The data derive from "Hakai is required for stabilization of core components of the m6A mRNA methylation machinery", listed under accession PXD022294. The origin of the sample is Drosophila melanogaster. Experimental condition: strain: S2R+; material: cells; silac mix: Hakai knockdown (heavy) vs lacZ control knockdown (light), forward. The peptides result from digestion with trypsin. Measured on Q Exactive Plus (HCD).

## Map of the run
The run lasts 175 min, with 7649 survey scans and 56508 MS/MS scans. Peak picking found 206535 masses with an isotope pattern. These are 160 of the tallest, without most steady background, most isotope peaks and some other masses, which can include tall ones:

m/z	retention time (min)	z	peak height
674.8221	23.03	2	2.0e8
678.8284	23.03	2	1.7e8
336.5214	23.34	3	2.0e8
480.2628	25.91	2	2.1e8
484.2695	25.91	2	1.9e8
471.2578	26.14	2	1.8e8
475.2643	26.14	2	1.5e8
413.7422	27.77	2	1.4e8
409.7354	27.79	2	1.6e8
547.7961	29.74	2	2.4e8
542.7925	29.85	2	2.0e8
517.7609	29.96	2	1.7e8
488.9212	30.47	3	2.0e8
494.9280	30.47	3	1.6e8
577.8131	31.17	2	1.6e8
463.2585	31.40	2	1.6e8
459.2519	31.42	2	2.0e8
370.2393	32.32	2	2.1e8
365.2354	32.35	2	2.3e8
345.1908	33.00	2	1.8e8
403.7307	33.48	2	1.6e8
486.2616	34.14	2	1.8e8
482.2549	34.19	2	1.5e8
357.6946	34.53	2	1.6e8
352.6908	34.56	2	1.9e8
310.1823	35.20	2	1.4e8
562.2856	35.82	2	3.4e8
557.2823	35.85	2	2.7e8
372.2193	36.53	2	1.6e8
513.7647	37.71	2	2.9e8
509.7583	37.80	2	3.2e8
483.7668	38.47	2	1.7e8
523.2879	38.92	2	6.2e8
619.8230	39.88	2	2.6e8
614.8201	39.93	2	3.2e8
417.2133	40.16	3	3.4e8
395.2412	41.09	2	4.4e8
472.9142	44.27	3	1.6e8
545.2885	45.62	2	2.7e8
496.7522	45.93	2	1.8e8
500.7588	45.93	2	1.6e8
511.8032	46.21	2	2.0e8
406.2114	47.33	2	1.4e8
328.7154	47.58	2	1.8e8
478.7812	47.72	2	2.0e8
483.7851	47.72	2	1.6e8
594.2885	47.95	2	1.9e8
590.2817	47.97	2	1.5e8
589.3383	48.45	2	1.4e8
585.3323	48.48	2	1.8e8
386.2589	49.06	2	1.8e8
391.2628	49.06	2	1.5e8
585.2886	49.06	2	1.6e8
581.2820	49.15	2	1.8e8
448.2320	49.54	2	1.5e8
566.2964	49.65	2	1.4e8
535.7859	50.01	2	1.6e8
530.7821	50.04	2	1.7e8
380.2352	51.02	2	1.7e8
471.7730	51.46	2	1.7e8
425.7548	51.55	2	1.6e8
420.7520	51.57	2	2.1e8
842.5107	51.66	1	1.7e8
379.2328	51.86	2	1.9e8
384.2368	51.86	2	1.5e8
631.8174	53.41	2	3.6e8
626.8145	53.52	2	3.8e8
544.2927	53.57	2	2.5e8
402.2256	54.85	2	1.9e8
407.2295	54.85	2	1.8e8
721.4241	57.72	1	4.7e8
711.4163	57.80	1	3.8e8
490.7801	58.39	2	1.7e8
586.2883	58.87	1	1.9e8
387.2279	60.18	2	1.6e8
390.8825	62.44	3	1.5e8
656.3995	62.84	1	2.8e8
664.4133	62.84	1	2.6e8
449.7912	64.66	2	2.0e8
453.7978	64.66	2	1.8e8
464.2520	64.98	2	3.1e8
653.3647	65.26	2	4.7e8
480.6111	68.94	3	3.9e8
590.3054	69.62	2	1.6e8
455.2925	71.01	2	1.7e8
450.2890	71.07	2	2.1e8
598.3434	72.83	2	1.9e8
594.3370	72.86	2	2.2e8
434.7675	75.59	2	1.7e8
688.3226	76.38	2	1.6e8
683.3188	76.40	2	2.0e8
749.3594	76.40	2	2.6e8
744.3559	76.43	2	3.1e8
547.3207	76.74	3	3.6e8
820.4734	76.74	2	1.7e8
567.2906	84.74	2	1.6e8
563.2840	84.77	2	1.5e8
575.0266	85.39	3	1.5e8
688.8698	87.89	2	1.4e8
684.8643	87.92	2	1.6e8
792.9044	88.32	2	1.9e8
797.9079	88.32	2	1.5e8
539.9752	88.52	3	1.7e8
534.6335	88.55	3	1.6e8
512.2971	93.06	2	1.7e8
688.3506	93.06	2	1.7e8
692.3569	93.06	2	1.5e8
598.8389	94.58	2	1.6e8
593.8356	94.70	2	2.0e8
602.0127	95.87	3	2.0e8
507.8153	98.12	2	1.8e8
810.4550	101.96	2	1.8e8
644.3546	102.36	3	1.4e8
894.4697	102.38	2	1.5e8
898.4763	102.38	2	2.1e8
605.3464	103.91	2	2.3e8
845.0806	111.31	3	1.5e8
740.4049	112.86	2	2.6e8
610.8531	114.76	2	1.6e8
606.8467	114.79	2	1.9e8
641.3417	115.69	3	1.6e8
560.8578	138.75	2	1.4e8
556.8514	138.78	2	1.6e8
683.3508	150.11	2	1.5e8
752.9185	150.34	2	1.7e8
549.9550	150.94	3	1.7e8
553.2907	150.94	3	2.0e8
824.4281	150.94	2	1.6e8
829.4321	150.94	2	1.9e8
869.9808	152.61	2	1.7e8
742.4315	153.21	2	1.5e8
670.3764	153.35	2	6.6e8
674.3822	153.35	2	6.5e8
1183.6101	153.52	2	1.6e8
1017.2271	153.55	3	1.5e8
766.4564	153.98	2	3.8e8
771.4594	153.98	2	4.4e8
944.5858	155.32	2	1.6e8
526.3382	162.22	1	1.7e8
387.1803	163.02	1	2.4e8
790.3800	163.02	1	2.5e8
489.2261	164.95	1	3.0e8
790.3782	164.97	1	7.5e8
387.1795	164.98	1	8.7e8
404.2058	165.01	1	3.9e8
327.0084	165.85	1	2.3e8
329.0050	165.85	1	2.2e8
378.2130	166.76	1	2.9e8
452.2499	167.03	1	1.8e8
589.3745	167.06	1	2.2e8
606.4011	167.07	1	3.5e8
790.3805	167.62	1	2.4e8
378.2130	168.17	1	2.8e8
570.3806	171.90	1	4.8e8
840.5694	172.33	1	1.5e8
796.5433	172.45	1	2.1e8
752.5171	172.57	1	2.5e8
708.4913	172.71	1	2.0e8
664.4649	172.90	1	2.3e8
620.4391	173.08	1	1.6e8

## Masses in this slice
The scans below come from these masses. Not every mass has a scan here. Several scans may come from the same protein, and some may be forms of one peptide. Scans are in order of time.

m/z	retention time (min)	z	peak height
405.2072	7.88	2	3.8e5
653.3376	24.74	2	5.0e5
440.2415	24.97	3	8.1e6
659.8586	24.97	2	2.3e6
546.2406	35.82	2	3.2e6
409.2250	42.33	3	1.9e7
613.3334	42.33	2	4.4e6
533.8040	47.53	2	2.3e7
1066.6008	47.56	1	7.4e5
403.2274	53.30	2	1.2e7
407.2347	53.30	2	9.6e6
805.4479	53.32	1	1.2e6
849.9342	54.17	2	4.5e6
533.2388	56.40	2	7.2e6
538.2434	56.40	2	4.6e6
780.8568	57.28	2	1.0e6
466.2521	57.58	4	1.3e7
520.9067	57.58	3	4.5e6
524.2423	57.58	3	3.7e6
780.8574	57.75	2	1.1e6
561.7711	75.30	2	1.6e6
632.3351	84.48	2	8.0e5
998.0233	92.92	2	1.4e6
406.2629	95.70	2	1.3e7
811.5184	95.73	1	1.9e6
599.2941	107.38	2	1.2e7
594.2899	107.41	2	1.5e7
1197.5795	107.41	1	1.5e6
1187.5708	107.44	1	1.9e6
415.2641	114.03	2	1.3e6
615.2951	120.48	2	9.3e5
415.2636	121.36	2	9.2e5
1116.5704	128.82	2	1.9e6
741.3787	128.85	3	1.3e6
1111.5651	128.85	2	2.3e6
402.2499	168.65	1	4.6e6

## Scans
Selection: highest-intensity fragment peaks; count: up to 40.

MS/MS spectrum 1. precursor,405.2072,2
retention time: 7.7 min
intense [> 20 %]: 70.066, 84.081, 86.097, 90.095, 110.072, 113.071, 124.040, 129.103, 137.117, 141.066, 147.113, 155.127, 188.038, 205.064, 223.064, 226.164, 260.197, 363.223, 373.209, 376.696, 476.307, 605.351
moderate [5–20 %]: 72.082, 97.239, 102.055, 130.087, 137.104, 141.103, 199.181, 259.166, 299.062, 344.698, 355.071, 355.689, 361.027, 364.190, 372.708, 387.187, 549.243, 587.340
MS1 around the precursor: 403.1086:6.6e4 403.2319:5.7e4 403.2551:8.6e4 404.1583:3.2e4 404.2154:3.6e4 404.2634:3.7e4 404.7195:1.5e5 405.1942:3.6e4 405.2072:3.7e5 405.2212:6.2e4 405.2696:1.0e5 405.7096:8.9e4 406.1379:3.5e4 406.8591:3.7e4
Proposed peptide: GM(+15.99)ELHAK(+8.01)
Probability correct: 0.99
Also possible: nothing close
Protein: Electron transfer flavoprotein-ubiquinone oxidoreductase (Etf-QO, Q7JWF1)
Marked peaks:
373.209,precursor-CH4SO++
605.351,y5+
86.097,imm(L/I)
141.066,b2-CH4SO+
226.164,y2+
205.064,b2+
155.127,y1+
137.117,y1-H2O+
476.307,y4+
363.223,y3+
110.072,imm(H)
376.696,y6++
587.340,y5-H2O+
344.698,y6-CH4SO++
102.055,imm(E)

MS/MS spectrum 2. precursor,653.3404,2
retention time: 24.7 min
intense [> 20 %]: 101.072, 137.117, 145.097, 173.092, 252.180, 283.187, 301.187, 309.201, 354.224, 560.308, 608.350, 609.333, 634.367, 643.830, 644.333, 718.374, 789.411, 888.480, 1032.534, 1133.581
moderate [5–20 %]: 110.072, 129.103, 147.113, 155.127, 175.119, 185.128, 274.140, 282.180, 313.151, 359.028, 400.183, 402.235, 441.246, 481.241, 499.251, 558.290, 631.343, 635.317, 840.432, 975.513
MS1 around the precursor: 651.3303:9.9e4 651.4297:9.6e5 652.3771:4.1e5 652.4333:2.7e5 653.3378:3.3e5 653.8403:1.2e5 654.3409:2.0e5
Proposed peptide: TATGSVASASATPGK
Probability correct: 0.99
Also possible: nothing close
Protein: Protein lin-54 homolog (mip120, A1Z9E2)
Marked peaks:
789.411,y9+
301.187,y3+
173.092,b2+
718.374,y8+
145.097,a2+
644.333,precursor-H2O++
888.480,y10+
1032.534,y12+
560.308,y6+
1133.581,y13+
402.235,y4+
975.513,y11+
274.140,b3+
558.290,y13-H2O++
631.343,y7+
147.113,y1+
129.103,y1-H2O+
313.151,b4-H2O+
499.251,b6-H2O+
400.183,b5-H2O+

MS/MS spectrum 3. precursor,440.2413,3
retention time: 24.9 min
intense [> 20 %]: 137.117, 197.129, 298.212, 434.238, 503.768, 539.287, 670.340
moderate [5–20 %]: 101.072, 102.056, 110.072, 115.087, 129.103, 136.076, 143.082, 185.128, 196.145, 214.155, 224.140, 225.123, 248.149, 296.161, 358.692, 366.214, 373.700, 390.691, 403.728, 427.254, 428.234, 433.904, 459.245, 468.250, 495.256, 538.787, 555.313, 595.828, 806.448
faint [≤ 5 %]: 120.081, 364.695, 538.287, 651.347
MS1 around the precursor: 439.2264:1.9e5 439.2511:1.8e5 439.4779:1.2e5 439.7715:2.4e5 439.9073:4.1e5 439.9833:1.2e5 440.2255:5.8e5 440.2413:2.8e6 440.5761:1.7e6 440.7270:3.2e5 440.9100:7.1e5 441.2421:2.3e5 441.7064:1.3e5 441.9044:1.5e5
Proposed peptide: QLAAEK(+8.01)DQEIR(+10.01)
Probability correct: 0.99
Also possible: nothing close
Protein: Electron transfer flavoprotein-ubiquinone oxidoreductase (Etf-QO, Q7JWF1)
Marked peaks:
434.238,precursor-H2O+++
539.287,y9++
503.768,y8++
670.340,y5+
298.212,y2+
459.245,y7-H2O++
403.728,y6++
468.250,y7++
214.155,a2+
185.128,y1+
555.313,y4+
143.082,int AA
224.140,b2-H2O+
296.161,b3-NH3+
495.256,b5-H2O+
806.448,y6+
373.700,b7-H2O++
427.254,y3+
115.087,int AA-CO
225.123,b2-NH3+
366.214,b4-H2O+
102.056,imm(E)
101.072,a1+
595.828,y10++
538.287,y4-NH3+

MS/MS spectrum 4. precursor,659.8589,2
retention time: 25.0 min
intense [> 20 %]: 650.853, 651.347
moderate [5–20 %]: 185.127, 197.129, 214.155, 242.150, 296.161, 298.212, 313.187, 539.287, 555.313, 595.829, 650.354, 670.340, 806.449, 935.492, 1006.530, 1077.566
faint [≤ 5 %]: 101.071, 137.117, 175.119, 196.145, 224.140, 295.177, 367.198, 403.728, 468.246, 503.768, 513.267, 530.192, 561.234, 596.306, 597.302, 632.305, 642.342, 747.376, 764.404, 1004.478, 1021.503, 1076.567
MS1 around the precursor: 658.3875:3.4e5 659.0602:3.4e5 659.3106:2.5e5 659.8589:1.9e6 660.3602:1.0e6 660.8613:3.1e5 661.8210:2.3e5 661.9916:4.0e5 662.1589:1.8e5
The same neutral mass as scan 3, at another charge and at about the same time. The peaks in common include scan 3's y4+, y5+, y6+, y6++, y7++, y8++, y9++ and y10++.
Proposed peptide: QLAAEK(+8.01)DQEIR(+10.01)
Probability correct: 0.99
Also possible: nothing close
Protein: Electron transfer flavoprotein-ubiquinone oxidoreductase (Etf-QO, Q7JWF1)
Marked peaks:
651.347,precursor-NH3++
650.853,precursor-H2O++
1077.566,y9+
298.212,y2+
539.287,y9++
214.155,a2+
1006.530,y8+
242.150,b2+
806.449,y6+
935.492,y7+
670.340,y5+
185.127,y1+
555.313,y4+
313.187,b3+
296.161,b3-NH3+
595.829,y10++
224.140,b2-H2O+
367.198,b4-NH3+
503.768,y8++
101.071,a1+
513.267,b5+
295.177,b3-H2O+
1004.478,b9-NH3+
468.246,y7++
403.728,y6++
747.376,b7-NH3+
1021.503,b9+
764.404,b7+

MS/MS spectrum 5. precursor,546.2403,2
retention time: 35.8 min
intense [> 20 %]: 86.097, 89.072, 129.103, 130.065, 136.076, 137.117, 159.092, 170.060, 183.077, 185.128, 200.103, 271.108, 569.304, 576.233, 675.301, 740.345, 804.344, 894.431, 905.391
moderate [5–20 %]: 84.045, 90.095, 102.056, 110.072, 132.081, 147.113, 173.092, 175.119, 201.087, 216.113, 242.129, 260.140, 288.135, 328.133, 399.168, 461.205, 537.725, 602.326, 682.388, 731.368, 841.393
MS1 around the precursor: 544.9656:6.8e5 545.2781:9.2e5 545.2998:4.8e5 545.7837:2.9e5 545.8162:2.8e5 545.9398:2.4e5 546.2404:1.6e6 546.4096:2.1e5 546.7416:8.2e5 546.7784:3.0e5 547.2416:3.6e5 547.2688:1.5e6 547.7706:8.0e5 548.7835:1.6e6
Proposed peptide: WTEVDM(+15.99)ER(+10.01)
Probability correct: 0.99
Also possible: nothing close
Protein: Electron transfer flavoprotein-ubiquinone oxidoreductase (Etf-QO, Q7JWF1)
Marked peaks:
159.092,imm(W)
804.344,y6+
905.391,y7+
675.301,y5+
576.233,y4+
185.128,y1+
740.345,y6-CH4SO+
288.135,b2+
260.140,a2+
84.045,imm(E-H2O)
537.725,precursor-NH3++
841.393,y7-CH4SO+
461.205,y3+
399.168,b3-H2O+
102.056,imm(E)

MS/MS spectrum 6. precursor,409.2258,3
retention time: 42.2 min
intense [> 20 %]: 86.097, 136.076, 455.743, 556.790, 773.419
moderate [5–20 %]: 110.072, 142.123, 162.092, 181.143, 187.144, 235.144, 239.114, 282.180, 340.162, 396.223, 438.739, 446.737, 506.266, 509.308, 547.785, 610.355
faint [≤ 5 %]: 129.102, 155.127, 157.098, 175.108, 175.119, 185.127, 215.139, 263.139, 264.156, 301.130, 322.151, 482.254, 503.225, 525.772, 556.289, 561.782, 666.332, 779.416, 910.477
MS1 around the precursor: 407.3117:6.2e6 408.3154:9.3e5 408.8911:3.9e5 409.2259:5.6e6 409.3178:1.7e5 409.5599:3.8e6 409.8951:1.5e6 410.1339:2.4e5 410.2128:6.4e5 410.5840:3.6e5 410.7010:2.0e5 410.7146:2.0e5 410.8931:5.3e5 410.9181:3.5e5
Proposed peptide: ITTHYTLNPR(+10.01)
Probability correct: 0.99
Also possible: nothing close
Protein: Electron transfer flavoprotein-ubiquinone oxidoreductase (Etf-QO, Q7JWF1)
Marked peaks:
86.097,imm(L/I)
556.790,y9++
455.743,y7++
773.419,y6+
136.076,imm(Y)
610.355,y5+
110.072,imm(H)
506.266,y8++
282.180,y2+
340.162,int TTH
239.114,int TH
187.144,a2+
396.223,y3+
509.308,y4+
446.737,y7-H2O++
547.785,y9-H2O++
215.139,b2+
910.477,y7+
322.151,int TTH-H2O
301.130,int HY
185.127,y1+
503.225,int TTHY

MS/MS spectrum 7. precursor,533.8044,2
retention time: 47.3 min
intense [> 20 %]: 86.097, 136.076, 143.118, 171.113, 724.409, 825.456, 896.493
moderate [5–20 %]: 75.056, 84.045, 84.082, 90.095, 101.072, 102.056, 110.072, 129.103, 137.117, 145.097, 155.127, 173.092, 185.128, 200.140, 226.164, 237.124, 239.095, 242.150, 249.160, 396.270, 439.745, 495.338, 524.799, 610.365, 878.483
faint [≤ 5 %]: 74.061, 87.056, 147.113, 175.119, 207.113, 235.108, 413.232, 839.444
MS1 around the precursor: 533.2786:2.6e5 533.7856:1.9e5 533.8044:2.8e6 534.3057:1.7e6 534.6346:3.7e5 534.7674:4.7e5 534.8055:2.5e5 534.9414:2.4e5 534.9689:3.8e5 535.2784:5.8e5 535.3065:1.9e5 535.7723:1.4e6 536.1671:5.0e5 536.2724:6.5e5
Proposed peptide: GIATNDVGIAK(+8.01)
Probability correct: 0.99
Also possible: nothing close
Protein: Electron transfer flavoprotein-ubiquinone oxidoreductase (Etf-QO, Q7JWF1)
Marked peaks:
143.118,a2+
171.113,b2+
86.097,imm(L/I)
896.493,y9+
825.456,y8+
724.409,y7+
439.745,y9-H2O++
226.164,y2+
242.150,b3+
173.092,int AT
137.117,y1-H2O+
396.270,y4+
155.127,y1+
495.338,y5+
185.128,int IA
610.365,y6+
878.483,y9-H2O+
145.097,int AT-CO
524.799,precursor-H2O++
87.056,imm(N)
413.232,y8++
74.061,imm(T)

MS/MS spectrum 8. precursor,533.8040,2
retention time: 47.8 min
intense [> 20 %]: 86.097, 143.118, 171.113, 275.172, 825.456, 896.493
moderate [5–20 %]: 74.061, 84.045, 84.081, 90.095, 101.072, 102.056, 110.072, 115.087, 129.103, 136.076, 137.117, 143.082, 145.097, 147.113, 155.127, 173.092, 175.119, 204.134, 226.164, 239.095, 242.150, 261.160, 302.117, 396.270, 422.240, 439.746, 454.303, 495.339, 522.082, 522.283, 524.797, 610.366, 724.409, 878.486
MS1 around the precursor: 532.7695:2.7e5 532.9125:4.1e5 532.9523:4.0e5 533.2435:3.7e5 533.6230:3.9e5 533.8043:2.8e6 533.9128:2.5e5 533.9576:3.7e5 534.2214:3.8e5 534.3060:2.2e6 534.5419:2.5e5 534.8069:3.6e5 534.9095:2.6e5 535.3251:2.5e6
The same precursor as scan 7 and at about the same time. The peaks in common include that scan's y1+, y2+, y4+, y5+, y6+, y7+, y8+ and y9+.
Proposed peptide: GIATNDVGIAK(+8.01)
Probability correct: 0.99
Also possible: nothing close
Protein: Electron transfer flavoprotein-ubiquinone oxidoreductase (Etf-QO, Q7JWF1)
Marked peaks:
143.118,a2+
86.097,imm(L/I)
171.113,b2+
896.493,y9+
825.456,y8+
724.409,y7+
173.092,int AT
439.746,y9-H2O++
145.097,int AT-CO
137.117,y1-H2O+
74.061,imm(T)
242.150,b3+
226.164,y2+
155.127,y1+
396.270,y4+
610.366,y6+
495.339,y5+
878.486,y9-H2O+
524.797,precursor-H2O++

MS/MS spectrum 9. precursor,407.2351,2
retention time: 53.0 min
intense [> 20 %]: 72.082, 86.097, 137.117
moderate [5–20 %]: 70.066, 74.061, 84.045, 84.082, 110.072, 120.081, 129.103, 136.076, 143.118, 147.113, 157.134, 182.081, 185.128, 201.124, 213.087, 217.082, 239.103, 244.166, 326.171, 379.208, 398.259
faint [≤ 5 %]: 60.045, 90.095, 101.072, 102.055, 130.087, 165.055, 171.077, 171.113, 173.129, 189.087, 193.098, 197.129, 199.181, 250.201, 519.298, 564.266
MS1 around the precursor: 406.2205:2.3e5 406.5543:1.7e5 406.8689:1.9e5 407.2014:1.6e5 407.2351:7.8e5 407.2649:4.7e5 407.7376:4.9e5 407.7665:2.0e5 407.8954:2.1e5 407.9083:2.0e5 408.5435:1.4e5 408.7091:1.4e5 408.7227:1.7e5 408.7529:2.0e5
Proposed peptide: IK(+8.01)PDIGY
Probability correct: 0.35
Also possible: nothing close
Protein: Translation initiation factor eIF2B subunit delta (eIF2Bdelta, Q9W1Q8), if the peptide is right
Marked peaks:
86.097,imm(L/I)
136.076,imm(Y)
70.066,imm(P)
182.081,y1+
239.103,y2+
326.171,int PDI
564.266,y5+
250.201,b2+

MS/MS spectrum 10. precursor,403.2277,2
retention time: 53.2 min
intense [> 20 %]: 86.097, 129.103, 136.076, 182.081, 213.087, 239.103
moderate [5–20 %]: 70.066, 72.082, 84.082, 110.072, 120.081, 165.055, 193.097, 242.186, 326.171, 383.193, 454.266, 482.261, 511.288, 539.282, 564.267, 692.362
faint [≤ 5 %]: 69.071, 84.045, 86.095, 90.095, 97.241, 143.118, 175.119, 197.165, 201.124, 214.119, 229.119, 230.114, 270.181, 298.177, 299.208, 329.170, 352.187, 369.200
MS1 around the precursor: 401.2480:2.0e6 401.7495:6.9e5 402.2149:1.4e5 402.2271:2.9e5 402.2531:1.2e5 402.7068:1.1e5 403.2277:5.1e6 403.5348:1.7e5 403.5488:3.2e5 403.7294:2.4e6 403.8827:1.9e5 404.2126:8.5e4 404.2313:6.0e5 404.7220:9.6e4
Proposed peptide: IKPDIGY
Probability correct: 0.98
Also possible: nothing close
Protein: Translation initiation factor eIF2B subunit delta (eIF2Bdelta, Q9W1Q8)
Marked peaks:
86.097,imm(L/I)
182.081,y1+
136.076,imm(Y)
239.103,y2+
213.087,int PD
326.171,int PDI
70.066,imm(P)
564.267,y5+
242.186,b2+
692.362,y6+
84.082,imm(K-NH3)
383.193,int PDIG
454.266,b4+
352.187,y3+
201.124,int DI-CO
229.119,int DI

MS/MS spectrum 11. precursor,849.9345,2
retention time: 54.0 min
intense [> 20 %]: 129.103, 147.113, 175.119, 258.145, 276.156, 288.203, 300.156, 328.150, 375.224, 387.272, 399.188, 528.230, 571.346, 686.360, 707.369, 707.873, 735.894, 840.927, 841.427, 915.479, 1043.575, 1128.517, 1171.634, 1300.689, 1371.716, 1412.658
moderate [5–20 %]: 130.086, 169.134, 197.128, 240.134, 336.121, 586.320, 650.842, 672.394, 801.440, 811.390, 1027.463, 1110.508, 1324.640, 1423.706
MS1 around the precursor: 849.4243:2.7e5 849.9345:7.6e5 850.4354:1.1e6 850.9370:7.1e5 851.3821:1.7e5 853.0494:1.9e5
Proposed peptide: (+42.01)-ADVAEQKNETPVVEK
Probability correct: 0.99
Also possible: nothing close
Protein: Anon1A4 (Df31, O16043)
Marked peaks:
328.150,b3+
571.346,y5+
399.188,b4+
375.224,y3+
276.156,y2+
841.427,precursor-H2O++ iso1
915.479,y8+
147.113,y1+
735.894,y13++
1128.517,b10+
300.156,a3+
1043.575,y9+
258.145,y2-H2O+
129.103,y1-H2O+
686.360,y12++
840.927,precursor-H2O++
1371.716,y12+
528.230,b5+
1171.634,y10+
1324.640,b12+
672.394,y6+
130.086,y1-NH3+
1110.508,b10-H2O+
801.440,y7+
169.134,int PV-CO
1027.463,b9+
1423.706,b13+
650.842,y11++
197.128,int PV
586.320,y10++

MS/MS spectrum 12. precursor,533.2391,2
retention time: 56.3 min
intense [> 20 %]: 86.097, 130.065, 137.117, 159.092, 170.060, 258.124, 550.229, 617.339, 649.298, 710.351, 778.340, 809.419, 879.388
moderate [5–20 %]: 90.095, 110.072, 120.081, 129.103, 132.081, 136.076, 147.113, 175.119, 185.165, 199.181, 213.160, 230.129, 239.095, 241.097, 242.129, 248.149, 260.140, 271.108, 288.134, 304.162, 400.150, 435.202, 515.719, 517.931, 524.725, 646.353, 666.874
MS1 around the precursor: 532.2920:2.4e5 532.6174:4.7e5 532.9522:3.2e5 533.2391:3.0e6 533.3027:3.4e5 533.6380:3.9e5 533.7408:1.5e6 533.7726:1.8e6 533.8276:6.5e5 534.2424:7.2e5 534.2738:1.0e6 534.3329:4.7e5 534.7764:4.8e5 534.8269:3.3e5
Against scan 5, this peptide measures about 26.00 Da lighter. The peaks in common include scan 5's b2+. Shifted by that mass: that scan's y3+ to 435.202, y4+ to 550.229, y5+ to 649.298, y6+ to 778.340, y7+ to 879.388.
Proposed peptide: WTEVDMER
Probability correct: 0.99
Also possible: nothing close
Protein: Electron transfer flavoprotein-ubiquinone oxidoreductase (Etf-QO, Q7JWF1)
Marked peaks:
159.092,imm(W)
778.340,y6+
879.388,y7+
550.229,y4+
649.298,y5+
304.162,y2+
175.119,y1+
435.202,y3+
288.134,b2+
524.725,precursor-NH3++
260.140,a2+

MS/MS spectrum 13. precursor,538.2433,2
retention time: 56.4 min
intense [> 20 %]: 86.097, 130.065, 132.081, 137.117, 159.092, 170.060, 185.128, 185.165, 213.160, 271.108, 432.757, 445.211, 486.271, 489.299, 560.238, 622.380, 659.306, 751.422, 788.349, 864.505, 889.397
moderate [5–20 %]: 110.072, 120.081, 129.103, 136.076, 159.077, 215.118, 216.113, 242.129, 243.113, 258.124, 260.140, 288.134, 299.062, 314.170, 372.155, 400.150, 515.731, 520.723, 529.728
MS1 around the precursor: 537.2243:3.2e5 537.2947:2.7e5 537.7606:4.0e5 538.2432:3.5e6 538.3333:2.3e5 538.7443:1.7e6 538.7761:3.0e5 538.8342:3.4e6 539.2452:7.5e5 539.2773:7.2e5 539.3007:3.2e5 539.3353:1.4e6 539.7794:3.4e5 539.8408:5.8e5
Against scan 12, the neutral mass is about 10.01 Da heavier. Recurring here: that scan's b2+. Moved by the same mass: scan 12's y1+ to 185.128, y2+ to 314.170, y3+ to 445.211, y4+ to 560.238, y5+ to 659.306.
Proposed peptide: WTEVDMER(+10.01)
Probability correct: 0.99
Also possible: nothing close
Protein: Electron transfer flavoprotein-ubiquinone oxidoreductase (Etf-QO, Q7JWF1)
Marked peaks:
159.092,imm(W)
788.349,y6+
889.397,y7+
659.306,y5+
560.238,y4+
445.211,y3+
185.128,y1+
288.134,b2+
529.728,precursor-NH3++
260.140,a2+
314.170,y2+

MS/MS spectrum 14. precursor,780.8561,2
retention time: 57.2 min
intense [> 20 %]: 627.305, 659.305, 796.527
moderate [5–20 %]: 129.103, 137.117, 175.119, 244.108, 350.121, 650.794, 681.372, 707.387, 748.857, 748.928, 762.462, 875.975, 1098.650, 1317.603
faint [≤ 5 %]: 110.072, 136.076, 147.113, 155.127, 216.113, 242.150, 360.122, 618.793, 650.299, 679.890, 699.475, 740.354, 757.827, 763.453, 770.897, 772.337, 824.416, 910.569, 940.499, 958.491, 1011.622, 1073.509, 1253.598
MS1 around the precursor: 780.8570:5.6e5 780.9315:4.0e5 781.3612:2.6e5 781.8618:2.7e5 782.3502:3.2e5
Proposed peptide: GWPM(+15.99)DNHGNYVVR
Probability correct: 0.90
Also possible: nothing close
Protein: Electron transfer flavoprotein-ubiquinone oxidoreductase (Etf-QO, Q7JWF1)
Marked peaks:
659.305,y11++
627.305,y11-CH4SO++
748.857,precursor-CH4SO++
707.387,y6+
175.119,y1+
650.794,y11-NH3++
244.108,b2+
1317.603,y11+
1073.509,y9+
136.076,imm(Y)
110.072,imm(H)
772.337,precursor-NH3++
958.491,y8+
216.113,a2+
360.122,int PM(+15.99)D
1253.598,y11-CH4SO+
650.299,y11-H2O++

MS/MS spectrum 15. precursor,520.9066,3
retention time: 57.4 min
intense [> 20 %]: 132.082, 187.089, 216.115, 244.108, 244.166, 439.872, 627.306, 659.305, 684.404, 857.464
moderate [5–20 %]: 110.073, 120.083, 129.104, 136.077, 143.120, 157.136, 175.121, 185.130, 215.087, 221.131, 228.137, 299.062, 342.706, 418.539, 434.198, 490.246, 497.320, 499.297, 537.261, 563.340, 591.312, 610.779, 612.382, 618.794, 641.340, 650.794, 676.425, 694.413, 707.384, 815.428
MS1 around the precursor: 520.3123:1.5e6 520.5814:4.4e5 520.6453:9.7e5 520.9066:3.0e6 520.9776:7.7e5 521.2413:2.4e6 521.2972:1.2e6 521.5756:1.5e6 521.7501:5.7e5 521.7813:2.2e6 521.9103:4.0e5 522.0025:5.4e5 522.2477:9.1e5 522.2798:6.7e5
Same neutral mass as scan 14, in a different charge state and at about the same time. Shared peaks include that scan's b2+, y1+, y6+ and y11++.
Proposed peptide: GWPM(+15.99)DNHGNYVVR
Probability correct: 0.90
Also possible: nothing close
Protein: Electron transfer flavoprotein-ubiquinone oxidoreductase (Etf-QO, Q7JWF1)
Marked peaks:
659.305,y11++
439.872,y11+++
627.306,y11-CH4SO++
216.115,a2+
244.108,b2+
175.121,y1+
610.779,y10++
707.384,y6+
650.794,y11-NH3++
537.261,y9++
110.073,imm(H)
136.077,imm(Y)

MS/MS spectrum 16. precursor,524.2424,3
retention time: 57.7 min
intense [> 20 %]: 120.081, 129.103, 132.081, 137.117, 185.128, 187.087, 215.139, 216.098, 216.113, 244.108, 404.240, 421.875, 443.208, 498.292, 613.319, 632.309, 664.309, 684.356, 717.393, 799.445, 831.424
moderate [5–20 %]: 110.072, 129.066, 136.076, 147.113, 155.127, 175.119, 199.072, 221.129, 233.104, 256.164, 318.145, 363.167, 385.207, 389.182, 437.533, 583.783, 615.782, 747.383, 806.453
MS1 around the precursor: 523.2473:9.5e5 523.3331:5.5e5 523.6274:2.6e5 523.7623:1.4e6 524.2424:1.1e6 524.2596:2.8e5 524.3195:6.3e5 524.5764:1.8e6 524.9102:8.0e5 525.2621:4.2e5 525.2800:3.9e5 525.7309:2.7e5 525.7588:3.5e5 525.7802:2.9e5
Against scan 15, this peptide measures about 10.01 Da heavier. Recurring here: that scan's b2+. Shifted by that mass, divided by the ion's charge: that scan's y1+ to 185.128, y6+ to 717.393, y10++ to 615.782, y11++ to 664.309, y11+++ to 443.208.
Proposed peptide: GWPM(+15.99)DNHGNYVVR(+10.01)
Probability correct: 0.60
Also possible: nothing close
Protein: Electron transfer flavoprotein-ubiquinone oxidoreductase (Etf-QO, Q7JWF1), if the peptide is right
Marked peaks:
664.309,y11++
443.208,y11+++
632.309,y11-CH4SO++
216.113,a2+
244.108,b2+
185.128,y1+
717.393,y6+
136.076,imm(Y)
615.782,y10++
110.072,imm(H)
583.783,y10-CH4SO++

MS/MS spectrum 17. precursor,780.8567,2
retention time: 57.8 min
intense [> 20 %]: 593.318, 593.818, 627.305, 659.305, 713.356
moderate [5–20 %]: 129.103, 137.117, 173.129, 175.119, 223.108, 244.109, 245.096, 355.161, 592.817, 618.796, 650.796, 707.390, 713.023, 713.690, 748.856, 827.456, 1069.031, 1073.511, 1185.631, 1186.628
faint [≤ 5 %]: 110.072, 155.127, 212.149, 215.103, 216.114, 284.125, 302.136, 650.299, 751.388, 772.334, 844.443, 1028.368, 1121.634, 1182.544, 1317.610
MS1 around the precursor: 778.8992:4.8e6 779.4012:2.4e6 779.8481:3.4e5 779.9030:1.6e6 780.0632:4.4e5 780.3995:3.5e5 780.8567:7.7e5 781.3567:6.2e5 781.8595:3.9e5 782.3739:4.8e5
Same neutral mass as scan 15, in a different charge state and at about the same time. Shared peaks include scan 15's b2+, y1+, y6+ and y11++.
Proposed peptide: GWPM(+15.99)DNHGNYVVR
Probability correct: 0.90
Also possible: nothing close
Protein: Electron transfer flavoprotein-ubiquinone oxidoreductase (Etf-QO, Q7JWF1)
Marked peaks:
659.305,y11++
627.305,y11-CH4SO++
748.856,precursor-CH4SO++
650.796,y11-NH3++
175.119,y1+
707.390,y6+
244.109,b2+
1073.511,y9+
1317.610,y11+
110.072,imm(H)
844.443,y7+
650.299,y11-H2O++
216.114,a2+
772.334,precursor-NH3++

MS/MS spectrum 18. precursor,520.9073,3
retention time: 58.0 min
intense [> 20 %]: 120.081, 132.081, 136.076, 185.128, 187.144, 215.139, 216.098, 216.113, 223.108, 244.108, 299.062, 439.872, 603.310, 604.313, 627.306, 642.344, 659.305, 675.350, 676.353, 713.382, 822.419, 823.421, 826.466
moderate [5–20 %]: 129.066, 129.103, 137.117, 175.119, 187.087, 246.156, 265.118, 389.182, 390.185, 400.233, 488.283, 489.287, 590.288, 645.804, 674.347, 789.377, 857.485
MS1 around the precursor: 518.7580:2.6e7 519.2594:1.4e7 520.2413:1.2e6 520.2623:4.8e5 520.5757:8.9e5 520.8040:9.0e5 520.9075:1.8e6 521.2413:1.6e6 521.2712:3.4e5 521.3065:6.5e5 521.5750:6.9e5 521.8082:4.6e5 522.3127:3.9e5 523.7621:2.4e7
Same neutral mass as scan 17, in a different charge state and at about the same time. Recurring here: that scan's b2+, y1+ and y11++.
Proposed peptide: GWPM(+15.99)DNHGNYVVR
Probability correct: 0.60
Also possible: nothing close
Protein: Electron transfer flavoprotein-ubiquinone oxidoreductase (Etf-QO, Q7JWF1), if the peptide is right
Marked peaks:
659.305,y11++
439.872,y11+++
136.076,imm(Y)
627.306,y11-CH4SO++
216.113,a2+
244.108,b2+
175.119,y1+

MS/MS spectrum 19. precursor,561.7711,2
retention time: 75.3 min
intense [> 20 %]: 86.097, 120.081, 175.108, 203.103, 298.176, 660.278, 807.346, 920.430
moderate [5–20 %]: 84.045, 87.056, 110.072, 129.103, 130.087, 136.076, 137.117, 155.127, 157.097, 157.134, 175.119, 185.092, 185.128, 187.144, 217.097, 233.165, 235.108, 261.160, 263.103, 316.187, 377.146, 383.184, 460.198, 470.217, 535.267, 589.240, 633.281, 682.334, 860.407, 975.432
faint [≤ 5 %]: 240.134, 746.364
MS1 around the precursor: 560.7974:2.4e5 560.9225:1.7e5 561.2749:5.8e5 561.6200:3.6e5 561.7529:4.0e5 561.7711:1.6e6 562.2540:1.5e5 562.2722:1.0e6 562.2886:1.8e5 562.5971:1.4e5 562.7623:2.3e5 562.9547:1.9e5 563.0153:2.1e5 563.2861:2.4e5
Proposed peptide: TTIFAEGC(+125.05)R
Probability correct: 0.90
Also possible: nothing close
Protein: Electron transfer flavoprotein-ubiquinone oxidoreductase (Etf-QO, Q7JWF1)
Marked peaks:
86.097,imm(L/I)
120.081,imm(F)
807.346,y6+
660.278,y5+
203.103,b2+
920.430,y7+
298.176,b3-H2O+
175.108,a2+
185.092,b2-H2O+
233.165,int IF-CO
460.198,y3+
589.240,y4+
175.119,y1+
261.160,int IF
84.045,imm(E-H2O)
316.187,b3+

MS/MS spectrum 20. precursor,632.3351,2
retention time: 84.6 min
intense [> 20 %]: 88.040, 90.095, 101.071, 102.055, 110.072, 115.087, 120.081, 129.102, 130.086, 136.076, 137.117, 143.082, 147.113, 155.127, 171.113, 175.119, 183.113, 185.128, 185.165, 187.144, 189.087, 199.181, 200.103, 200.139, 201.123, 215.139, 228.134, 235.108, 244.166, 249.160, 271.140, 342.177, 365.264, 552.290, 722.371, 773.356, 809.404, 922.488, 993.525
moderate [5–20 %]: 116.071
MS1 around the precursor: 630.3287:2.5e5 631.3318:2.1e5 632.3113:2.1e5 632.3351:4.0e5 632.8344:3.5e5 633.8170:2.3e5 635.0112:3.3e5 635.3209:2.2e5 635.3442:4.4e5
Proposed peptide: AAQAISGFLQ(+0.98)EK
Probability correct: 0.90
Also possible: nothing close
Protein: Translation initiation factor eIF2B subunit delta (eIF2Bdelta, Q9W1Q8)
Marked peaks:
101.071,imm(Q)
120.081,imm(F)
809.404,y7+
129.102,y1-H2O+
271.140,b3+
342.177,b4+
922.488,y8+
993.525,y9+
143.082,b2+
147.113,y1+
722.371,y6+
102.055,imm(E)
552.290,y10-H2O++
130.086,y1-NH3+
115.087,a2+

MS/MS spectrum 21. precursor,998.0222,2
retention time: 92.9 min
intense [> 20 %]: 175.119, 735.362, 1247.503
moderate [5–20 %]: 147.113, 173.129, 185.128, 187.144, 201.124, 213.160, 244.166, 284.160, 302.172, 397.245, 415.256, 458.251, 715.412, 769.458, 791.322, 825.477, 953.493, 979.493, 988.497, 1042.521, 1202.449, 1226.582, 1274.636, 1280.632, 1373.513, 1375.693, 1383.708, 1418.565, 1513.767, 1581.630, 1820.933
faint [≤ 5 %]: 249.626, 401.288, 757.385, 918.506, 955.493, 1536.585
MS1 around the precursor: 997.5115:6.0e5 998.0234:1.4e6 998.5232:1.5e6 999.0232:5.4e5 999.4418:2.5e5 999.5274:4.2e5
Proposed peptide: VIVVDSRPGC(+125.05)EGQELLR
Probability correct: 0.90
Also possible: nothing close
Protein: Translation initiation factor eIF2B subunit delta (eIF2Bdelta, Q9W1Q8)
Marked peaks:
735.362,y12++
175.119,y1+
1226.582,y10+
769.458,b7+
213.160,b2+
715.412,y6+
1280.632,b11+
1820.933,b16+
401.288,y3+

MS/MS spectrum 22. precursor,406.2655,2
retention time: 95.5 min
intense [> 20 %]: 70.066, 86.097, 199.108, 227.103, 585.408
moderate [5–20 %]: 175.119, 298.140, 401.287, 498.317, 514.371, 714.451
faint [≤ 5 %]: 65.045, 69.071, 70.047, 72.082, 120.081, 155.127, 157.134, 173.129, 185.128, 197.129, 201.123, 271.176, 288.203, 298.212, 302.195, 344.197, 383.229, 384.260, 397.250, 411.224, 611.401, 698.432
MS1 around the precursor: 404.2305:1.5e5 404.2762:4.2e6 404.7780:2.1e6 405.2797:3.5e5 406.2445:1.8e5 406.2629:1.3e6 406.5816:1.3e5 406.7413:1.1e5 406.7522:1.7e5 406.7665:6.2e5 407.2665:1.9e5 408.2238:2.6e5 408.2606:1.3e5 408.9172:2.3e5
Proposed peptide: ISIPVFK(+8.01)
Probability correct: 0.60
Also possible: nothing close
Protein: Electron transfer flavoprotein-ubiquinone oxidoreductase (Etf-QO, Q7JWF1), if the peptide is right
Marked peaks:
70.066,imm(P)
86.097,imm(L/I)
498.317,y4+
201.123,b2+
698.432,y6+
173.129,a2+
302.195,y2+
611.401,y5+
197.129,int PV
72.082,imm(V)
120.081,imm(F)
344.197,int PVF
155.127,y1+

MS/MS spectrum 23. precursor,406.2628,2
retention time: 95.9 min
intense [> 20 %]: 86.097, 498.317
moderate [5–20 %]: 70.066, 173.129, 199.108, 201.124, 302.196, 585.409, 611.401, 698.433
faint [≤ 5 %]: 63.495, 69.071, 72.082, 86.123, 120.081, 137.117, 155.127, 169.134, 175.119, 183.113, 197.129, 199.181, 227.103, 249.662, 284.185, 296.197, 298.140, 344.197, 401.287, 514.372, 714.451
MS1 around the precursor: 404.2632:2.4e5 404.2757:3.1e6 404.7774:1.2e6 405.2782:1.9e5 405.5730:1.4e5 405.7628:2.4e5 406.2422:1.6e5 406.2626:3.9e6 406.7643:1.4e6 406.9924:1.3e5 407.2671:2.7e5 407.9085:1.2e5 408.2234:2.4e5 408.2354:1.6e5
Proposed peptide: ISIPVFK(+8.01)
Probability correct: 0.99
Also possible: nothing close
Protein: Electron transfer flavoprotein-ubiquinone oxidoreductase (Etf-QO, Q7JWF1)
Marked peaks:
86.097,imm(L/I)
498.317,y4+
70.066,imm(P)
698.433,y6+
201.124,b2+
302.196,y2+
173.129,a2+
611.401,y5+
197.129,int PV
344.197,int PVF
137.117,y1-H2O+
296.197,b3-H2O+
155.127,y1+
120.081,imm(F)
72.082,imm(V)
249.662,y4++
183.113,b2-H2O+
284.185,y2-H2O+
169.134,int PV-CO

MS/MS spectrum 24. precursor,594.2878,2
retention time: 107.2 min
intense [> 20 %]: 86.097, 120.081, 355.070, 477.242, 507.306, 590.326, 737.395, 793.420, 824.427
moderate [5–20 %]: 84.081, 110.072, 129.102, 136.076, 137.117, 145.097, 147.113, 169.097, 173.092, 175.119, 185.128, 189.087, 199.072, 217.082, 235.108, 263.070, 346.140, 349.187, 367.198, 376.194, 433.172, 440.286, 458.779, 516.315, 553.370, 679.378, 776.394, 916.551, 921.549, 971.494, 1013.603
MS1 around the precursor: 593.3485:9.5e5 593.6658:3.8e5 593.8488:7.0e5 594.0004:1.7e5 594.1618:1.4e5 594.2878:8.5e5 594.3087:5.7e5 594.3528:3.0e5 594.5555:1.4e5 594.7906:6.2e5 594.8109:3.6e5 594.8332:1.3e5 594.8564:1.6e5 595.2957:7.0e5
Proposed peptide: DTFSFLTGSGR
Probability correct: 0.99
Also possible: nothing close
Protein: Electron transfer flavoprotein-ubiquinone oxidoreductase (Etf-QO, Q7JWF1)
Marked peaks:
86.097,imm(L/I)
120.081,imm(F)
824.427,y8+
477.242,y5+
590.326,y6+
737.395,y7+
376.194,y4+
217.082,b2+
346.140,b3-H2O+
971.494,y9+
175.119,y1+
189.087,a2+
433.172,b4-H2O+
199.072,b2-H2O+
235.108,int FS

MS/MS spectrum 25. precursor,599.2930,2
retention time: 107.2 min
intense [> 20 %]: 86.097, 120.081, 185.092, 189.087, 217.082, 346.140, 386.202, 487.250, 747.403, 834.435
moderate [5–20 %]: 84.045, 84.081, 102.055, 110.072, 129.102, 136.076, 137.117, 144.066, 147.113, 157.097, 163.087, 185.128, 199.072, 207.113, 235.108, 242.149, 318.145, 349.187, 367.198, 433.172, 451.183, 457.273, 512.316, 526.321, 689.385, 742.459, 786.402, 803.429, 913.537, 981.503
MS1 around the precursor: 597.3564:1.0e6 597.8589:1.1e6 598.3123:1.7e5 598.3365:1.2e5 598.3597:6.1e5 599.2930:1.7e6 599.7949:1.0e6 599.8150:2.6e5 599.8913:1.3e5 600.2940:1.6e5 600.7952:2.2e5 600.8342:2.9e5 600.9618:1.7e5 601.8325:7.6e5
Compared with scan 24, the neutral mass is about 10.01 Da heavier. The peaks in common include that scan's b2+. Moved by the same mass: scan 24's y1+ to 185.128, y4+ to 386.202, y5+ to 487.250, y7+ to 747.403, y8+ to 834.435.
Proposed peptide: DTFSFLTGSGR(+10.01)
Probability correct: 0.99
Also possible: nothing close
Protein: Electron transfer flavoprotein-ubiquinone oxidoreductase (Etf-QO, Q7JWF1)
Marked peaks:
120.081,imm(F)
86.097,imm(L/I)
487.250,y5+
834.435,y8+
747.403,y7+
386.202,y4+
217.082,b2+
346.140,b3-H2O+
189.087,a2+
185.128,y1+
981.503,y9+
433.172,b4-H2O+
235.108,int FS
199.072,b2-H2O+
242.149,y2+
451.183,b4+
207.113,int FS-CO

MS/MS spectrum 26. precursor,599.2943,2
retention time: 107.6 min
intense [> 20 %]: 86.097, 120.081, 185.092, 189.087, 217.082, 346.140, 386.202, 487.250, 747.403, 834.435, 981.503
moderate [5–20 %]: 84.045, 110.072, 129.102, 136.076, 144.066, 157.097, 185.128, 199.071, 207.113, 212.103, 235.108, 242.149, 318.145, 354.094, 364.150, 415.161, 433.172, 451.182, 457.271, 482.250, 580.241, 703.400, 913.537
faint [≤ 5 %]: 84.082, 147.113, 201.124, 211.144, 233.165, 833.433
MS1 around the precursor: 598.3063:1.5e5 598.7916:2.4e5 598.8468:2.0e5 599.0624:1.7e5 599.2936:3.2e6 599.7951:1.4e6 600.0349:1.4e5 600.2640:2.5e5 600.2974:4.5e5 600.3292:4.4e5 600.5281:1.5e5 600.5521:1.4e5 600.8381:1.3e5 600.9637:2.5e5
Same precursor as scan 25 and at about the same time. Shared peaks include scan 25's b4+, y1+, y2+, y4+, y5+, y7+, y8+ and y9+.
Proposed peptide: DTFSFLTGSGR(+10.01)
Probability correct: 0.99
Also possible: nothing close
Protein: Electron transfer flavoprotein-ubiquinone oxidoreductase (Etf-QO, Q7JWF1)
Marked peaks:
120.081,imm(F)
487.250,y5+
834.435,y8+
86.097,imm(L/I)
747.403,y7+
386.202,y4+
217.082,b2+
346.140,b3-H2O+
189.087,a2+
981.503,y9+
433.172,b4-H2O+
235.108,int FS
185.128,y1+
199.071,b2-H2O+
207.113,int FS-CO
242.149,y2+
580.241,b5-H2O+
451.182,b4+
364.150,b3+
482.250,y9-H2O++

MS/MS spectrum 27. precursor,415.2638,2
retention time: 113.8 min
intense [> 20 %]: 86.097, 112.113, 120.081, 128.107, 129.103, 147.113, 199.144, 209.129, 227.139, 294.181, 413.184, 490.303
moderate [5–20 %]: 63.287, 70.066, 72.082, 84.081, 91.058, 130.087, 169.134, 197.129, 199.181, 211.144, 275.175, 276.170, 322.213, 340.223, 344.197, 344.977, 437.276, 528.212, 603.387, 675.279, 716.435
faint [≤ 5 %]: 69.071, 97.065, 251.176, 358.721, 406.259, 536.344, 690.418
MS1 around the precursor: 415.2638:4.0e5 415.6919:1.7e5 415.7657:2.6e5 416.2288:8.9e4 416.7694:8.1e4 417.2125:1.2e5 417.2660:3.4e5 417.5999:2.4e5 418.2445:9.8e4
Proposed peptide: (+26.02)-ISIPVFK
Probability correct: 0.85
Also possible: nothing close
Protein: Electron transfer flavoprotein-ubiquinone oxidoreductase (Etf-QO, Q7JWF1)
Marked peaks:
86.097,imm(L/I)
227.139,b2+
490.303,y4+
199.144,a2+
209.129,b2-H2O+
147.113,y1+
294.181,y2+
120.081,imm(F)
112.113,a1+
129.103,y1-H2O+
197.129,int PV
70.066,imm(P)
603.387,y5+
322.213,b3-H2O+
72.082,imm(V)
130.087,y1-NH3+
84.081,imm(K-NH3)
340.223,b3+
344.197,int PVF
437.276,b4+
169.134,int PV-CO
276.170,y2-H2O+
211.144,int IP
406.259,precursor-H2O++
536.344,b5+
690.418,y6+

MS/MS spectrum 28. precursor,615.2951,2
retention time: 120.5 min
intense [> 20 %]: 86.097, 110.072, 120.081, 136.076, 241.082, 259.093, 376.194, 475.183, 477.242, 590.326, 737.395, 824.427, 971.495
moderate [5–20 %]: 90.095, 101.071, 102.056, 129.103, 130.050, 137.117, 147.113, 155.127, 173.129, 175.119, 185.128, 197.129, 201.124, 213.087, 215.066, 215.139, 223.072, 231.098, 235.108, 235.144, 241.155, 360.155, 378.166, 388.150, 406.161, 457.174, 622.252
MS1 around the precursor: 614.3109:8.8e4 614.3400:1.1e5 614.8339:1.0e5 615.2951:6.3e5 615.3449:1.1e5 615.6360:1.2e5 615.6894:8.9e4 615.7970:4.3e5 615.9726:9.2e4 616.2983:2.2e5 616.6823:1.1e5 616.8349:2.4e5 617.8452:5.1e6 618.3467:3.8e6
Against scan 24, the neutral mass is about 42.01 Da heavier. The peaks in common include scan 24's y1+, y4+, y5+, y6+, y7+, y8+ and y9+. Moved by the same mass: that scan's b2+ to 259.093.
Proposed peptide: (+42.01)-DTFSFLTGSGR
Probability correct: 0.85
Also possible: nothing close
Protein: Electron transfer flavoprotein-ubiquinone oxidoreductase (Etf-QO, Q7JWF1)
Marked peaks:
86.097,imm(L/I)
120.081,imm(F)
824.427,y8+
590.326,y6+
241.082,b2-H2O+
477.242,y5+
737.395,y7+
259.093,b2+
971.495,y9+
376.194,y4+
475.183,b4-H2O+
231.098,a2+
388.150,b3-H2O+
406.161,b3+
175.119,y1+
622.252,b5-H2O+
378.166,a3+
197.129,int LT-H2O
215.139,int LT
235.108,int FS
130.050,a1+

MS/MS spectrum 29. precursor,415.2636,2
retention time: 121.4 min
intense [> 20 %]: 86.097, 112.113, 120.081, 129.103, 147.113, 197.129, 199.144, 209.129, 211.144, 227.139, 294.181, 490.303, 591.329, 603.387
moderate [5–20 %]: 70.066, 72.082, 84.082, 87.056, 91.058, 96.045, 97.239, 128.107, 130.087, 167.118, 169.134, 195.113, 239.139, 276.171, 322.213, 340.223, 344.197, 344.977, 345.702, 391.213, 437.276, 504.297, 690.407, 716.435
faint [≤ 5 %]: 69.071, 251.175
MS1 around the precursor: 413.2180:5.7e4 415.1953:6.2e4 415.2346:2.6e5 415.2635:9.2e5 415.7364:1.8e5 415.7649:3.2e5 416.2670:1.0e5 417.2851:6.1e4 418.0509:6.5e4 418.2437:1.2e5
The same precursor as scan 27, but 8 min later. Shared peaks include that scan's b2+, b3+, b4+, y1+, y2+, y4+ and y5+.
Proposed peptide: (+26.02)-ISIPVFK
Probability correct: 0.85
Also possible: nothing close
Protein: Electron transfer flavoprotein-ubiquinone oxidoreductase (Etf-QO, Q7JWF1)
Marked peaks:
86.097,imm(L/I)
227.139,b2+
490.303,y4+
199.144,a2+
209.129,b2-H2O+
211.144,int IP
294.181,y2+
120.081,imm(F)
147.113,y1+
112.113,a1+
129.103,y1-H2O+
603.387,y5+
197.129,int PV
72.082,imm(V)
322.213,b3-H2O+
130.087,y1-NH3+
84.082,imm(K-NH3)
340.223,b3+
437.276,b4+
344.197,int PVF
70.066,imm(P)
169.134,int PV-CO
276.171,y2-H2O+

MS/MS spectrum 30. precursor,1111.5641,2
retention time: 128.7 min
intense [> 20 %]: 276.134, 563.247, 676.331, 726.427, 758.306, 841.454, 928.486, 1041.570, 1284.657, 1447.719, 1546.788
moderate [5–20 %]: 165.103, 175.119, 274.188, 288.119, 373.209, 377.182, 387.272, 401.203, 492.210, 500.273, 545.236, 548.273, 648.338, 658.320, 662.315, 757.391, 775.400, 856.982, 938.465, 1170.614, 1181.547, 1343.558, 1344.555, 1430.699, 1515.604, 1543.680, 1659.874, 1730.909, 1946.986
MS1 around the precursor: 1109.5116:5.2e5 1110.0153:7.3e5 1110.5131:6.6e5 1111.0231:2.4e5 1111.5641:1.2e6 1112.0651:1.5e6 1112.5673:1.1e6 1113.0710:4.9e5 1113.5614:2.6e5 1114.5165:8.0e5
Proposed peptide: FQTDAIVYNELSDPNQLVR
Probability correct: 0.99
Also possible: nothing close
Protein: Translation initiation factor eIF2B subunit delta (eIF2Bdelta, Q9W1Q8)
Marked peaks:
726.427,y6+
1447.719,y12+
1546.788,y13+
1284.657,y11+
928.486,y8+
1041.570,y9+
276.134,b2+
841.454,y7+
563.247,b5+
676.331,b6+
1659.874,y14+
1170.614,y10+
401.203,int TDAI
288.119,int TDA
175.119,y1+
775.400,b7+
658.320,b6-H2O+
648.338,a6+
492.210,b4+
545.236,b5-H2O+
1946.986,y17+
274.188,y2+
387.272,y3+
1181.547,b10+
377.182,b3+
1430.699,y12-NH3+
1730.909,y15+
757.391,b7-H2O+
938.465,b8+

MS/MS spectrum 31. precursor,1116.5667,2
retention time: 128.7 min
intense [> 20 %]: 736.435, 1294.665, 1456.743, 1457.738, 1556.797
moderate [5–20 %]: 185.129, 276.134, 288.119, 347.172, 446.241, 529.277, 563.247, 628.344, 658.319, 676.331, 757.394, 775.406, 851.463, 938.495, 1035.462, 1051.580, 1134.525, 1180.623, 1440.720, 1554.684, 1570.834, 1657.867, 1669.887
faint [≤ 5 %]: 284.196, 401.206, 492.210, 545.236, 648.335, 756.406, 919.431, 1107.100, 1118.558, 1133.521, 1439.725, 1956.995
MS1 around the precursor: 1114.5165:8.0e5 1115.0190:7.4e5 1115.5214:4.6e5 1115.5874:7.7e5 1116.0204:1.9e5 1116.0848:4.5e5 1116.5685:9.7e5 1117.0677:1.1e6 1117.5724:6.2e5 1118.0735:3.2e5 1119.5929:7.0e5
Compared with scan 30, the neutral mass is about 10.01 Da heavier. The peaks in common include scan 30's b2+, b4+, b5+, b6+ and b7+. Moved by the same mass: scan 30's y1+ to 185.129, y2+ to 284.196, y6+ to 736.435, y7+ to 851.463, y8+ to 938.495.
Proposed peptide: FQTDAIVYNELSDPNQLVR(+10.01)
Probability correct: 0.99
Also possible: nothing close
Protein: Translation initiation factor eIF2B subunit delta (eIF2Bdelta, Q9W1Q8)
Marked peaks:
1457.738,y12+
736.435,y6+
1556.797,y13+
1294.665,y11+
938.495,y8+
1051.580,y9+
676.331,b6+
276.134,b2+
851.463,y7+
563.247,b5+
1669.887,y14+
288.119,int TDA
658.319,b6-H2O+
1180.623,y10+
775.406,b7+
185.129,y1+
757.394,b7-H2O+
1440.720,y12-H2O+ iso1
492.210,b4+
648.335,a6+
401.206,int TDAI
1439.725,y12-H2O+
1956.995,y17+
284.196,y2+
545.236,b5-H2O+

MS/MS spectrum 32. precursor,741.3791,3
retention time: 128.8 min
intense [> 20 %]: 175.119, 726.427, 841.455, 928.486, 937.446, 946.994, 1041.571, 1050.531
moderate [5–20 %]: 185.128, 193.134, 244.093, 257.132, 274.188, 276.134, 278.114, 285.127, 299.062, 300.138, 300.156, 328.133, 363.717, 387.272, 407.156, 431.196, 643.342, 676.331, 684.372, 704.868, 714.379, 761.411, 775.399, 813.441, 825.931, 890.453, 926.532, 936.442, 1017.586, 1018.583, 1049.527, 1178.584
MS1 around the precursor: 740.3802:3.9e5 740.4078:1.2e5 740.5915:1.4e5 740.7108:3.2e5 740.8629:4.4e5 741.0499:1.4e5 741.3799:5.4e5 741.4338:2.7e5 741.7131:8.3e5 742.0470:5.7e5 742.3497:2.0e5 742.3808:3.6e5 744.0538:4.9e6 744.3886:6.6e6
The same neutral mass as scan 30, in a different charge state and at about the same time. Recurring here: scan 30's b7+, y1+, y2+, y3+, y6+, y7+, y8+ and y9+.
Proposed peptide: FQTDAIVYNELSDPNQLVR
Probability correct: 0.99
Also possible: nothing close
Protein: Translation initiation factor eIF2B subunit delta (eIF2Bdelta, Q9W1Q8)
Marked peaks:
726.427,y6+
928.486,y8+
841.455,y7+
175.119,y1+
1041.571,y9+
676.331,b6+
276.134,b2+
775.399,b7+
363.717,y6++
407.156,int YNE
244.093,int NE
278.114,int YN
274.188,y2+
387.272,y3+
300.156,int DAI
185.128,int AI

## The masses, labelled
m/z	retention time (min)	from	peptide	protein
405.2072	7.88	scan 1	GM(+15.99)ELHAK(+8.01)	Etf-QO
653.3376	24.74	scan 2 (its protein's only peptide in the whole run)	TATGSVASASATPGK	mip120 (rests on one peptide)
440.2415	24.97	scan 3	QLAAEK(+8.01)DQEIR(+10.01)	Etf-QO
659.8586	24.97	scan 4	QLAAEK(+8.01)DQEIR(+10.01)	Etf-QO
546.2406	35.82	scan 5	WTEVDM(+15.99)ER(+10.01)	Etf-QO
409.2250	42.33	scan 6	ITTHYTLNPR(+10.01)	Etf-QO
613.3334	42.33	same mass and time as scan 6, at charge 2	ITTHYTLNPR(+10.01)	Etf-QO
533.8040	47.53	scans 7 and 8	GIATNDVGIAK(+8.01)	Etf-QO
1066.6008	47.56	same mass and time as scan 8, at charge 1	GIATNDVGIAK(+8.01)	Etf-QO
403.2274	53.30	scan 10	IKPDIGY	eIF2Bdelta
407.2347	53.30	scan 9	IK(+8.01)PDIGY (only a guess)	eIF2Bdelta, if the peptide is right
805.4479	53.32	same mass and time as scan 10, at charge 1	IKPDIGY	eIF2Bdelta
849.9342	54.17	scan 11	(+42.01)-ADVAEQKNETPVVEK	Df31
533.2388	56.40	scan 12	WTEVDMER	Etf-QO
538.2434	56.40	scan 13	WTEVDMER(+10.01)	Etf-QO
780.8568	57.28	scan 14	GWPM(+15.99)DNHGNYVVR	Etf-QO
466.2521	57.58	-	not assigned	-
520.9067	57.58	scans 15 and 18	GWPM(+15.99)DNHGNYVVR	Etf-QO
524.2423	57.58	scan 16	GWPM(+15.99)DNHGNYVVR(+10.01) (uncertain)	Etf-QO, if the peptide is right
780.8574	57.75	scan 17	GWPM(+15.99)DNHGNYVVR	Etf-QO
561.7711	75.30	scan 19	TTIFAEGC(+125.05)R	Etf-QO
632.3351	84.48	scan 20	AAQAISGFLQ(+0.98)EK	eIF2Bdelta
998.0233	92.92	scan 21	VIVVDSRPGC(+125.05)EGQELLR	eIF2Bdelta
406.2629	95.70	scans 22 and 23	ISIPVFK(+8.01)	Etf-QO
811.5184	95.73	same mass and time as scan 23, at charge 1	ISIPVFK(+8.01)	Etf-QO
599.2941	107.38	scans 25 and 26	DTFSFLTGSGR(+10.01)	Etf-QO
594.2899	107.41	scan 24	DTFSFLTGSGR	Etf-QO
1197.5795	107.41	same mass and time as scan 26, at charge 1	DTFSFLTGSGR(+10.01)	Etf-QO
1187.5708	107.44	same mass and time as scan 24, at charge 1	DTFSFLTGSGR	Etf-QO
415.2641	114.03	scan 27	(+26.02)-ISIPVFK	Etf-QO
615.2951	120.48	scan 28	(+42.01)-DTFSFLTGSGR	Etf-QO
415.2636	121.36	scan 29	(+26.02)-ISIPVFK	Etf-QO
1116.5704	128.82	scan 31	FQTDAIVYNELSDPNQLVR(+10.01)	eIF2Bdelta
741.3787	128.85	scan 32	FQTDAIVYNELSDPNQLVR	eIF2Bdelta
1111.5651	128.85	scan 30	FQTDAIVYNELSDPNQLVR	eIF2Bdelta
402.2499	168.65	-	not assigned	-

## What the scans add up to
- Scans 1, 3, 4, 5, 6, 7, 8, 12, 13, 14, 15, 17, 19, 23, 24, 25, 26, 27, 28 and 29: 9 peptides of Electron transfer flavoprotein-ubiquinone oxidoreductase (Etf-QO, Q7JWF1). These scans cover residues 31-40, 46-53, 78-88, 134-164, 202-212 and 223-238 of its 604 residues. Scans 16, 18 and 22 may belong here too.
- Scans 10, 20, 21, 30, 31 and 32: 4 peptides of Translation initiation factor eIF2B subunit delta (eIF2Bdelta, Q9W1Q8). These scans cover residues 419-430, 462-478, 551-569 and 620-626 of its 626 residues. Scan 9 may belong here too.